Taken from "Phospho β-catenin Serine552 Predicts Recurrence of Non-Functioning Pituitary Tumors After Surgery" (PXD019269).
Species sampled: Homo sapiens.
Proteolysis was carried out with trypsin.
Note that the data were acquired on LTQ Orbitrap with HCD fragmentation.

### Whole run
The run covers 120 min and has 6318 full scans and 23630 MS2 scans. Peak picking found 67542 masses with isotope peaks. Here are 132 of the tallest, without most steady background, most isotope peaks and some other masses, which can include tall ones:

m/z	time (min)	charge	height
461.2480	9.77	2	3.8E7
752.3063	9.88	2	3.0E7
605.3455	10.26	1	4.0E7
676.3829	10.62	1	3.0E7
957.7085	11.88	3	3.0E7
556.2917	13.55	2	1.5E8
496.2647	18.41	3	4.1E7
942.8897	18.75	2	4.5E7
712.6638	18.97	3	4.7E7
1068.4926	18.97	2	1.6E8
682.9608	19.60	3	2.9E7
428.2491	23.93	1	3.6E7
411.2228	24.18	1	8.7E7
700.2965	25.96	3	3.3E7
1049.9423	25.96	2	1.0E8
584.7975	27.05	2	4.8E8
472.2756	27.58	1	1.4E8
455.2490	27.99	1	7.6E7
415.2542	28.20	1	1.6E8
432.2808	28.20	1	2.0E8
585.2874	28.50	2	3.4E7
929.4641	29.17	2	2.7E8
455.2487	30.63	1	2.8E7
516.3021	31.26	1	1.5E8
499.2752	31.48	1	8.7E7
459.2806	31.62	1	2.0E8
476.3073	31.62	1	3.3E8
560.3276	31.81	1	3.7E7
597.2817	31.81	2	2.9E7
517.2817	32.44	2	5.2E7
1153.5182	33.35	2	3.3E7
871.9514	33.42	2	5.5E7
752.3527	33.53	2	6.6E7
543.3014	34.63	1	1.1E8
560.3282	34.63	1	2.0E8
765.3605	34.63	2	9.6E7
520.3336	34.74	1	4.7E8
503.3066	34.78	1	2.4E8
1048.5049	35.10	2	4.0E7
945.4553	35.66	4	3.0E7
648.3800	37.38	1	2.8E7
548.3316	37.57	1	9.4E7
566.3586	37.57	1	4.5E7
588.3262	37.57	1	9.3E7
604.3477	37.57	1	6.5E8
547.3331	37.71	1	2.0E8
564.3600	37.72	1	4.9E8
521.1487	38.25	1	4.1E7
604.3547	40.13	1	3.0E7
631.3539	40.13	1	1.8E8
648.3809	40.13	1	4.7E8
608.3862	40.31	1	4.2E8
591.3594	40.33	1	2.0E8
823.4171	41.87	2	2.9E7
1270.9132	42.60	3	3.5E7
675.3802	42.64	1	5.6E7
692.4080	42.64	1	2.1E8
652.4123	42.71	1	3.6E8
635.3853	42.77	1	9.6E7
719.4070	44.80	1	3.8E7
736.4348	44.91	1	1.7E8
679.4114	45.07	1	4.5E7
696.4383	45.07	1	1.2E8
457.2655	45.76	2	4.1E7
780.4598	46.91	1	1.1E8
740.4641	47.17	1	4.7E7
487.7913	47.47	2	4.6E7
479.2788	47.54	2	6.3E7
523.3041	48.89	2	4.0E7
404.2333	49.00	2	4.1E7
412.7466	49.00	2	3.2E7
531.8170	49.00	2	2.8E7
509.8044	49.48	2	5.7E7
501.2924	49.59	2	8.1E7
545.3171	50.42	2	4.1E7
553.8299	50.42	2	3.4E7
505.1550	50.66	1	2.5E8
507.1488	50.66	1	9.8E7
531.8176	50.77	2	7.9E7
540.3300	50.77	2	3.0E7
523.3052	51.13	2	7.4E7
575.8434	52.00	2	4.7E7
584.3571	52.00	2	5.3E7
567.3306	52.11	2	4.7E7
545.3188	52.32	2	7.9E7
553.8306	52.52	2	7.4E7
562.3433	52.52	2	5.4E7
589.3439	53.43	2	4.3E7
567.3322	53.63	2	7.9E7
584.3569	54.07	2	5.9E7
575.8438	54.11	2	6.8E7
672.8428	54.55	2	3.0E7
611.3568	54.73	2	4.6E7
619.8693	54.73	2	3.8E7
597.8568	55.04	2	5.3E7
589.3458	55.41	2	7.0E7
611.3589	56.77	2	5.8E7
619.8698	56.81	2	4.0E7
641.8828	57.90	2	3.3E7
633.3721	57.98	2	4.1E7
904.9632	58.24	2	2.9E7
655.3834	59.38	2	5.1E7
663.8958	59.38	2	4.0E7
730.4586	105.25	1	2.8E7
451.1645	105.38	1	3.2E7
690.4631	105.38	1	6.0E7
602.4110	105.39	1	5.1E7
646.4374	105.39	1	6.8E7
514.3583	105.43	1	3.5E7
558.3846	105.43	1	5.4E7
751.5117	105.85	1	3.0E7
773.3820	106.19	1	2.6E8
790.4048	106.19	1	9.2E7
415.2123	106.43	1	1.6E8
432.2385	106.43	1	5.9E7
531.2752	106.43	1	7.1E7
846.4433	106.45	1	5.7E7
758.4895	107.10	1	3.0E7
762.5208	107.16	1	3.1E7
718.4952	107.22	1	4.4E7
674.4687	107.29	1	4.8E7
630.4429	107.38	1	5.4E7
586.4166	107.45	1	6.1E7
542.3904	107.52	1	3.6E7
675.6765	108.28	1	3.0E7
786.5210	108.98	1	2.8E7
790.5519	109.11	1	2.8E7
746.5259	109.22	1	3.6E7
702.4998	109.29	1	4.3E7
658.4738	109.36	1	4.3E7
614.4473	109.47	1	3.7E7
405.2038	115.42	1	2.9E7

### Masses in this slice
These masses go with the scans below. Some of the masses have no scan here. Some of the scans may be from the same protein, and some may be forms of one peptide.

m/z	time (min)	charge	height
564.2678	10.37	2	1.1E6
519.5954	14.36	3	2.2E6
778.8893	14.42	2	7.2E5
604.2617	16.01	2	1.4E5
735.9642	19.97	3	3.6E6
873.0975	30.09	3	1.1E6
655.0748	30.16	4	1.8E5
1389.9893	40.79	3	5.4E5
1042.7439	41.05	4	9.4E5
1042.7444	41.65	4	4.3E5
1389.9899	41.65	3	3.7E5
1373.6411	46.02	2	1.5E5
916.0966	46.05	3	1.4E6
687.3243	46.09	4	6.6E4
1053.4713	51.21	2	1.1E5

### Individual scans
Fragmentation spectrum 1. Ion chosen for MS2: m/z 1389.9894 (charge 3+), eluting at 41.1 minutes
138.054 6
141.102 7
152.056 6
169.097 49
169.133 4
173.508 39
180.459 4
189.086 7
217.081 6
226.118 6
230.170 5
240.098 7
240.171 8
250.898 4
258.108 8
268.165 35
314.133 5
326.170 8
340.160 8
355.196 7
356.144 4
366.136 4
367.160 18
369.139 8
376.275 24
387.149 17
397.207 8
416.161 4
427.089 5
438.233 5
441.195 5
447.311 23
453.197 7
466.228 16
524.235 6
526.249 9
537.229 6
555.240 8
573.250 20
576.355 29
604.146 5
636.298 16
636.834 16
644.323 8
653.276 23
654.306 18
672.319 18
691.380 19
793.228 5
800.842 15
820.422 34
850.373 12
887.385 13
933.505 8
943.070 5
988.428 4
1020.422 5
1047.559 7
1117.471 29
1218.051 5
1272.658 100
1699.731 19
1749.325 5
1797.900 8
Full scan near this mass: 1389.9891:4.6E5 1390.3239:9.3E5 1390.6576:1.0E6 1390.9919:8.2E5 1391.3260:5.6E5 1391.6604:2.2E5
Fragment assignments:
  141.102 internal PA-CO
  169.097 internal PA
  189.086 b2
  217.081 internal SE
  226.118 internal PQ
  230.170 cleaved tag
  258.108 b3-H2O
  268.165 internal PAV
  314.133 internal SEP
  326.170 internal PVE
  340.160 internal PQN
  356.144 internal PEE
  376.275 y1
  387.149 b4-H2O
  397.207 internal EPAV
  447.311 y2
  453.197 internal PPEE
  524.235 internal PPEEA
  526.249 internal PVEAE
  555.240 b6-H2O
  573.250 b6
  576.355 y3
  636.834 y9++
  644.323 a7
  653.276 internal PPEEAE
  654.306 b7-H2O
  672.319 b7
  691.380 y4
  820.422 y5
  933.505 y6
  1272.658 y9
  1797.900 y14
First choice: STSEPAVPPEEAEPHTEPEEQVPVEAEPQNIEDEAK[TMT6plex]
Reliability: 0.90

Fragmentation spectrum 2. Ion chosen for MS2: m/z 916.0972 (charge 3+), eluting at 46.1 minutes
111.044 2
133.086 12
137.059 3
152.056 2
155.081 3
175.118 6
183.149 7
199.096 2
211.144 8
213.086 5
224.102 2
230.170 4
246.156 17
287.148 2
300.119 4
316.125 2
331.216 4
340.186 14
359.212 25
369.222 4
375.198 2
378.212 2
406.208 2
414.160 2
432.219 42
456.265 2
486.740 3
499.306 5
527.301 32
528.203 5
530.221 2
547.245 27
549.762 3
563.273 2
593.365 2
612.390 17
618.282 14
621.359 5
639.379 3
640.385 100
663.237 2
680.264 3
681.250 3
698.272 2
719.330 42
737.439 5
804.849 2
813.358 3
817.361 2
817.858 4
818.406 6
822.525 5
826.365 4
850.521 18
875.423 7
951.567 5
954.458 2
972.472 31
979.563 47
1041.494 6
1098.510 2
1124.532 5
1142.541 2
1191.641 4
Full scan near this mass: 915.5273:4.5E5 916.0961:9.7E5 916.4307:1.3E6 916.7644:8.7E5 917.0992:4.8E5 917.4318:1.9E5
Fragment assignments:
  155.081 internal PG
  175.118 y1
  183.149 internal LP-CO
  211.144 internal LP
  213.086 internal PD
  230.170 cleaved tag
  246.156 y2
  300.119 internal PDS
  316.125 internal SGGN
  331.216 a1
  340.186 internal PLE
  359.212 b1
  375.198 y3
  414.160 internal PDSGG
  432.219 y4
  456.265 b2
  486.740 y10++
  499.306 a3
  527.301 b3
  528.203 internal PDSGGN
  530.221 y5-NH3
  547.245 y5
  612.390 a4
  618.282 y6
  621.359 internal PALPLE
  640.385 b4
  719.330 y7
  737.439 b5
  818.406 y8
  822.525 a6
  850.521 b6
  875.423 y9
  951.567 a7
  954.458 y10-H2O
  972.472 y10
  979.563 b7
  1041.494 y11-H2O
  1142.541 y12-H3PO4
  1191.641 b9
First choice: [TMT6plex]-EPALPLEPDSGGNT[Phospho]SPGVTAN[Deamidated]GEAR
Reliability: 0.90

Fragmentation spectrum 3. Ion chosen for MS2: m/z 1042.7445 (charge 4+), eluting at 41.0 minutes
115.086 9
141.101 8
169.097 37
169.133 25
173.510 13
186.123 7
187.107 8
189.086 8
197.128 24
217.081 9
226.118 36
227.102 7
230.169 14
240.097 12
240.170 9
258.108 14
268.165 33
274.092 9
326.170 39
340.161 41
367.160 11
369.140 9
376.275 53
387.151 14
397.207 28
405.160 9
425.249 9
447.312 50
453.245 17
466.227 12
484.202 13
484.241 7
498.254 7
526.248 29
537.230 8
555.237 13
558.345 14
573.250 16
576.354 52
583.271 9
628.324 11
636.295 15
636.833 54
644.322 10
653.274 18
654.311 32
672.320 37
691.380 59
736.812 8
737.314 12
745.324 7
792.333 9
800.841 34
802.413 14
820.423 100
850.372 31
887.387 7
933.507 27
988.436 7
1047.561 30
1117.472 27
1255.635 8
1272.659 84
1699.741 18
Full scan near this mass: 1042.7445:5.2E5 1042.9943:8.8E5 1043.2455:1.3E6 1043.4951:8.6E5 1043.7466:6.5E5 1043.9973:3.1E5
The same neutral mass as scan 1, in a different charge state and at about the same time. The peaks in common include that scan's y1, y2, y3, y4, y5, y6, y9 and y9++.
Fragment assignments:
  141.101 internal PA-CO
  169.097 internal PA
  169.133 internal VP-CO
  189.086 b2
  197.128 internal VP
  217.081 internal SE
  226.118 internal PQ
  227.102 internal EP
  230.169 cleaved tag
  258.108 b3-H2O
  268.165 internal PAV
  326.170 internal PVE
  340.161 internal PQN
  376.275 y1
  387.151 b4-H2O
  397.207 internal EPAV
  405.160 b4
  447.312 y2
  453.245 internal PQNI
  484.202 b5-H2O
  526.248 internal PVEAE
  555.237 b6-H2O
  558.345 y3-H2O
  573.250 b6
  576.354 y3
  583.271 internal PEEQV
  628.324 y9-NH3++
  636.833 y9++
  644.322 a7
  653.274 internal PPEEAE
  654.311 b7-H2O
  672.320 b7
  691.380 y4
  802.413 y5-H2O
  820.423 y5
  933.507 y6
  1255.635 y9-NH3
  1272.659 y9
First choice: STSEPAVPPEEAEPHTEPEEQVPVEAEPQNIEDEAK[TMT6plex]
Reliability: 0.90

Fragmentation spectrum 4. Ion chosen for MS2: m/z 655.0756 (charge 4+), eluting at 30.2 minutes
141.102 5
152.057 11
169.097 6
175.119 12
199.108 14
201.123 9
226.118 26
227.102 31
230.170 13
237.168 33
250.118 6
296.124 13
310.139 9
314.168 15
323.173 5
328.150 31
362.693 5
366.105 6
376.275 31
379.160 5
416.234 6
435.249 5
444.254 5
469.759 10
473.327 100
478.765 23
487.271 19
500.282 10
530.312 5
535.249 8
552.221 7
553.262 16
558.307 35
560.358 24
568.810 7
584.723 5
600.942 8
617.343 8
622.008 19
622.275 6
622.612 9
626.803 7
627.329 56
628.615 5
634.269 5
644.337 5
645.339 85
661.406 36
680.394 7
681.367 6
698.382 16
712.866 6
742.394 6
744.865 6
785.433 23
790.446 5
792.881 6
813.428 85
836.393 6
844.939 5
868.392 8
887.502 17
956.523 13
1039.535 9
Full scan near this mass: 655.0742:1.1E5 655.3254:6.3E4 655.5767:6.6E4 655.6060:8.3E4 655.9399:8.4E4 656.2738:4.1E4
Fragment assignments:
  141.102 internal PA-CO
  169.097 internal PA
  199.108 internal TP
  226.118 internal PQ
  227.102 internal PE
  230.170 cleaved tag
  237.168 y2++
  310.139 internal PET-H2O
  323.173 internal PQP
  328.150 internal PET
  366.105 internal PTS[Phospho]
  376.275 y1
  416.234 b2
  435.249 y6-H2O++
  444.254 y6++
  473.327 y2
  478.765 y7-H3PO4++
  487.271 b3
  530.312 a4
  553.262 internal PETPQ
  558.307 b4
  560.358 y3
  617.343 a5
  626.803 y9++
  627.329 b5-H2O
  645.339 b5
  661.406 y4
  742.394 b6
  785.433 a7
  790.446 y5
  813.428 b7
  887.502 y6
  956.523 y7-H3PO4
First choice: [TMT6plex]-EGAASPAPETPQPTS[Phospho]PETSPK[TMT6plex]
Reliability: 0.98

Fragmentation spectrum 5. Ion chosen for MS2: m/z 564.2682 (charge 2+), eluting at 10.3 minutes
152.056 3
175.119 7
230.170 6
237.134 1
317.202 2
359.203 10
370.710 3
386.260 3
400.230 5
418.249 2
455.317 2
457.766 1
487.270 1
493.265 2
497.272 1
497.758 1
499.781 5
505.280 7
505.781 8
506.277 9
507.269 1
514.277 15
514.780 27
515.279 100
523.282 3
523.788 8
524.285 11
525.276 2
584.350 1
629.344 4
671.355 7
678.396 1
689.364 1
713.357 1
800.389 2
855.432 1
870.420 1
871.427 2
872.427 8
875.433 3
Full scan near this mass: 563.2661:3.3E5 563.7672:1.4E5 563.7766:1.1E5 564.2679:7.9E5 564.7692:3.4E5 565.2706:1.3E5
Fragment assignments:
  175.119 y1
  230.170 cleaved tag
  317.202 b1
  359.203 y3
  418.249 b2
  487.270 b3-H2O
  505.280 b3
  515.279 precursor-H3PO4++
  525.276 y5-H3PO4
  671.355 b5-H3PO4
  713.357 y7-H3PO4
  855.432 b7-H3PO4
First choice: [TMT6plex]-STSPS[Phospho]PSR
Reliability: 0.90
Alternatives: [TMT6plex]-STSPSPS[Phospho]R, 0.05

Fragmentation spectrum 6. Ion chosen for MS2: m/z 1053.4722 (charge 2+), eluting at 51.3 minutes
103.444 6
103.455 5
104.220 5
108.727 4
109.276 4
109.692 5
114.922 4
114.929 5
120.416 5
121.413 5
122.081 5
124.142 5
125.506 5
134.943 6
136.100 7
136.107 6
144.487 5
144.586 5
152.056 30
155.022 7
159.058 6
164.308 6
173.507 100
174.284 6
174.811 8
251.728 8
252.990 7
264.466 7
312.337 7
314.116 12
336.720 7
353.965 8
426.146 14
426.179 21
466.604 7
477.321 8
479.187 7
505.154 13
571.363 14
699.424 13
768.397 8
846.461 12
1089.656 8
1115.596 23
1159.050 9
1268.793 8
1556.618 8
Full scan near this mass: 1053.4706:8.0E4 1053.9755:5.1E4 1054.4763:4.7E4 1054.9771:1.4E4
Fragment assignments:
  571.363 b3
  699.424 b4
  846.461 b5
  1115.596 b8
First choice: [TMT6plex]-ILDQM[Oxidation]PATPSS[Phospho]PM[Oxidation]YVD
Reliability: 0.60
Alternatives: [TMT6plex]-ILDQM[Oxidation]PATPS[Phospho]SPM[Oxidation]YVD, 0.05; other, 0.35

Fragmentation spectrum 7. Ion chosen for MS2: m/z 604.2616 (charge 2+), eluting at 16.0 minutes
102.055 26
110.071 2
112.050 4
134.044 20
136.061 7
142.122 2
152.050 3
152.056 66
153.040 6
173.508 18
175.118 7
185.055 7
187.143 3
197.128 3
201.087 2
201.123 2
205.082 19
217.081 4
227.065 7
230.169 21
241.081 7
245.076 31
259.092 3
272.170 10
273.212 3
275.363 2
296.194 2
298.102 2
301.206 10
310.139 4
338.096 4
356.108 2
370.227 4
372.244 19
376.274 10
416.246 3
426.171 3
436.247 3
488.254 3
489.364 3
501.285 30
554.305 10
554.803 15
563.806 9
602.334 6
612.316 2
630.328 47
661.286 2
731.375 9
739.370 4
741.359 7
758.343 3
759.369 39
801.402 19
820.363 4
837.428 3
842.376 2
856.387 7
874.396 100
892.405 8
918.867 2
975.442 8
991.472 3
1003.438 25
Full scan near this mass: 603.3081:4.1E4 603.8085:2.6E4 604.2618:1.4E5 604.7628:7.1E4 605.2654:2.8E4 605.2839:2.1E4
Fragment assignments:
  102.055 imm E
  134.044 y1
  201.087 internal AE
  205.082 y2
  217.081 internal ED-CO
  227.065 internal ED-H2O
  230.169 cleaved tag
  241.081 internal EE-H2O
  245.076 internal ED
  259.092 internal EE
  273.212 a1
  301.206 b1
  372.244 b2
  501.285 b3
  602.334 a4
  612.316 b4-H2O
  630.328 b4
  731.375 a5
  741.359 b5-H2O
  759.369 b5
  856.387 b6-H2O
  874.396 b6
  975.442 a7
  1003.438 b7
First choice: [TMT6plex]-AAEEEDEAD
Reliability: 0.99

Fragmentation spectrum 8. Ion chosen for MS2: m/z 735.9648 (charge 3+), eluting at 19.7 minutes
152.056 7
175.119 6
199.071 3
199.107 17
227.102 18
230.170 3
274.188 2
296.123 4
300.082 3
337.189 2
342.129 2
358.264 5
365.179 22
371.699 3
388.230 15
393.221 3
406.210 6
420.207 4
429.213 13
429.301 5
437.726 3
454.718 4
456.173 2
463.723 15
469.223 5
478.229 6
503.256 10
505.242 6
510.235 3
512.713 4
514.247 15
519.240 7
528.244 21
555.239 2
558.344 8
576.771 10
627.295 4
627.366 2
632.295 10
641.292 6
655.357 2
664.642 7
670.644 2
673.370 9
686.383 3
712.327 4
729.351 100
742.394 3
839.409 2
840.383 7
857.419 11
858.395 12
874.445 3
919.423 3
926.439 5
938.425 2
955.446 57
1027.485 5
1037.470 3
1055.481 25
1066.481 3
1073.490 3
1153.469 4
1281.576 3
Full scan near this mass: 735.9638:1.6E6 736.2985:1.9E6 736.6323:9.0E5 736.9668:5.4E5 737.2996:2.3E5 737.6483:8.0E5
Fragment assignments:
  175.119 y1
  230.170 cleaved tag
  406.210 y4
  558.344 a3
  655.357 b4-H2O
  673.370 b4
  742.394 b5-H3PO4
  840.383 b5
  857.419 b6-H3PO4
  1153.469 y11
First choice: [TMT6plex]-LQDSS[Phospho]DPDTGSEEEGSSR with an M+1 precursor
Reliability: 0.55
Alternatives: other, 0.45

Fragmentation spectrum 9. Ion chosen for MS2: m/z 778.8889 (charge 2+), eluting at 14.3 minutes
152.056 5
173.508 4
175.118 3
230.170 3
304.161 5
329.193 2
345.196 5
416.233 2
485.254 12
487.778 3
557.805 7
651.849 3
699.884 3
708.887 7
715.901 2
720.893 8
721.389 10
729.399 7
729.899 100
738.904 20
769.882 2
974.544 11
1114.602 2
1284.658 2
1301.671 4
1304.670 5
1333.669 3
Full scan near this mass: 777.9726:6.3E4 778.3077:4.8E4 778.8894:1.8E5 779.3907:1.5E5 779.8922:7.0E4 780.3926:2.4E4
Fragment assignments:
  175.118 y1
  230.170 cleaved tag
  304.161 y2
  345.196 b1
  416.233 b2
  485.254 b3-H3PO4
  487.778 y6++
  557.805 y8-H3PO4++
  729.899 precursor-H3PO4++
  769.882 precursor-H2O++
  974.544 y6
  1114.602 y8-H3PO4
First choice: [TMT6plex]-DAS[Phospho]PSK[TMT6plex]EER
Reliability: 0.99

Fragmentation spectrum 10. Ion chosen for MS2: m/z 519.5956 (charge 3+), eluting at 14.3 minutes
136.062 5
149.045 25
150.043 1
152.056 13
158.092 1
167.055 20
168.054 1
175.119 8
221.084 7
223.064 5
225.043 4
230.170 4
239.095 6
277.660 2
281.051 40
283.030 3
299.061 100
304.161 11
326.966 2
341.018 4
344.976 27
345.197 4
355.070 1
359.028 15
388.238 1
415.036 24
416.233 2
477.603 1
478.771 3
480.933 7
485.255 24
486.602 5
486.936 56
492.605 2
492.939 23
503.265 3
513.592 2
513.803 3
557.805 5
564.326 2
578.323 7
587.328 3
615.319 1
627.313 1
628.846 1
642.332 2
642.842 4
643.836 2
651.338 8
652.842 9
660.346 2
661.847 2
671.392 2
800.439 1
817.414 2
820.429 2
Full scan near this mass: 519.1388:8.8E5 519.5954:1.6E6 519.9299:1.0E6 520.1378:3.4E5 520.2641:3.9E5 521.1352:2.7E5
The same neutral mass as scan 9, at another charge and at about the same time. A modification may sit on another residue here, which would move the fragments between the two sites. Recurring here: scan 9's b1, b2, y1 and y2.
Fragment assignments:
  158.092 y1-NH3
  175.119 y1
  230.170 cleaved tag
  304.161 y2
  345.197 b1
  388.238 a2
  416.233 b2
  478.771 y6-H3PO4++
  485.255 b3-H2O
  486.936 precursor-H3PO4+++
  503.265 b3
  513.592 precursor-H2O+++
  513.803 b6-H3PO4++
  557.805 y8-H3PO4++
  578.323 b7-H3PO4++
  627.313 b7++
  642.842 b8-H3PO4++
First choice: [TMT6plex]-DASPS[Phospho]K[TMT6plex]EER
Reliability: 0.85
Alternatives: [TMT6plex]-DAS[Phospho]PSK[TMT6plex]EER, 0.15

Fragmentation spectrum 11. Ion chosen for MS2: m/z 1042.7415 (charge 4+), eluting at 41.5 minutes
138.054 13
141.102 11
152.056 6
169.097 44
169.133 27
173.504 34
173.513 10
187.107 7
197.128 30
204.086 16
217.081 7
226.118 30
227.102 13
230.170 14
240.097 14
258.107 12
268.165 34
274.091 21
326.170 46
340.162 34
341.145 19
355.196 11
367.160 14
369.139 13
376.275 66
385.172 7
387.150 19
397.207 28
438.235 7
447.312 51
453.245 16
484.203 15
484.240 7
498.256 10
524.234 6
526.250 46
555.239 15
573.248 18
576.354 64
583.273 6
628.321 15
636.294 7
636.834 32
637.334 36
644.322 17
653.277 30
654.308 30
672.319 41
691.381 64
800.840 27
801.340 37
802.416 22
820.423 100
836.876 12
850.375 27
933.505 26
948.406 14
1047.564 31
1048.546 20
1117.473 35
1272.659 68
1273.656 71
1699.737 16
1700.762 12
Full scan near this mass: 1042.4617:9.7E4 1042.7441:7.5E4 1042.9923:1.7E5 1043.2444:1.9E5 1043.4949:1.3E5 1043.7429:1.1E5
The same neutral mass as scan 1, at another charge and at about the same time. The peaks in common include scan 1's y1, y2, y3, y4, y5, y6, y9 and y9++.
Fragment assignments:
  141.102 internal PA-CO
  169.097 internal PA
  169.133 internal VP-CO
  197.128 internal VP
  217.081 internal SE
  226.118 internal PQ
  227.102 internal EP
  230.170 cleaved tag
  258.107 b3-H2O
  268.165 internal PAV
  326.170 internal PVE
  340.162 internal PQN
  376.275 y1
  385.172 internal SEPA
  387.150 b4-H2O
  397.207 internal EPAV
  447.312 y2
  453.245 internal PQNI
  484.203 b5-H2O
  524.234 internal PPEEA
  526.250 internal PVEAE
  555.239 b6-H2O
  573.248 b6
  576.354 y3
  583.273 internal PEEQV
  628.321 y9-NH3++
  636.834 y9++
  637.334 y9++ isotope
  644.322 a7
  653.277 internal PPEEAE
  654.308 b7-H2O
  672.319 b7
  691.381 y4
  802.416 y5-H2O
  820.423 y5
  933.505 y6
  1272.659 y9
  1273.656 y9 isotope
First choice: STSEPAVPPEEAEPHTEPEEQVPVEAEPQNIEDEAK[TMT6plex]
Reliability: 0.90

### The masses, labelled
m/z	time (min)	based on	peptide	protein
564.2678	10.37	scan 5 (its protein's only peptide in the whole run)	[TMT6plex]-STSPS[Phospho]PSR (site uncertain)	U2SURP (or a close relative) (rests on one peptide)
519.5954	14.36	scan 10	[TMT6plex]-DASPS[Phospho]K[TMT6plex]EER (site uncertain)	DDX23
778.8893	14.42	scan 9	[TMT6plex]-DAS[Phospho]PSK[TMT6plex]EER	DDX23
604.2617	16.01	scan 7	[TMT6plex]-AAEEEDEAD	PTMS
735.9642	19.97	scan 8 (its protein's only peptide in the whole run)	[TMT6plex]-LQDSS[Phospho]DPDTGSEEEGSSR with an M+1 precursor (uncertain)	ARHGEF2, if the peptide is right (rests on one peptide)
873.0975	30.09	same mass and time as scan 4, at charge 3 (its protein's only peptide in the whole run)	[TMT6plex]-EGAASPAPETPQPTS[Phospho]PETSPK[TMT6plex]	CCDC9 (rests on one peptide)
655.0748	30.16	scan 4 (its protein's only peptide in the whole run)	[TMT6plex]-EGAASPAPETPQPTS[Phospho]PETSPK[TMT6plex]	CCDC9 (rests on one peptide)
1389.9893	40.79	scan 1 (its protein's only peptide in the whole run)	STSEPAVPPEEAEPHTEPEEQVPVEAEPQNIEDEAK[TMT6plex]	ASPH (rests on one peptide)
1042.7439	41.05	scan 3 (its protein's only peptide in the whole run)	STSEPAVPPEEAEPHTEPEEQVPVEAEPQNIEDEAK[TMT6plex]	ASPH (rests on one peptide)
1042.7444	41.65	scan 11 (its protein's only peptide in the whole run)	STSEPAVPPEEAEPHTEPEEQVPVEAEPQNIEDEAK[TMT6plex]	ASPH (rests on one peptide)
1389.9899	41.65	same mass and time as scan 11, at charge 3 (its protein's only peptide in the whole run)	STSEPAVPPEEAEPHTEPEEQVPVEAEPQNIEDEAK[TMT6plex]	ASPH (rests on one peptide)
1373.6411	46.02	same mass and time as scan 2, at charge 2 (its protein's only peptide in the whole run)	[TMT6plex]-EPALPLEPDSGGNT[Phospho]SPGVTAN[Deamidated]GEAR	ARHGEF2 (rests on one peptide)
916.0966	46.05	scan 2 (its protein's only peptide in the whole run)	[TMT6plex]-EPALPLEPDSGGNT[Phospho]SPGVTAN[Deamidated]GEAR	ARHGEF2 (rests on one peptide)
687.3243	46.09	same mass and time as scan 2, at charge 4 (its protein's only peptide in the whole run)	[TMT6plex]-EPALPLEPDSGGNT[Phospho]SPGVTAN[Deamidated]GEAR	ARHGEF2 (rests on one peptide)
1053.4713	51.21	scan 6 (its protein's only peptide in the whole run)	[TMT6plex]-ILDQM[Oxidation]PATPSS[Phospho]PM[Oxidation]YVD (uncertain)	MAP2K4, if the peptide is right (rests on one peptide)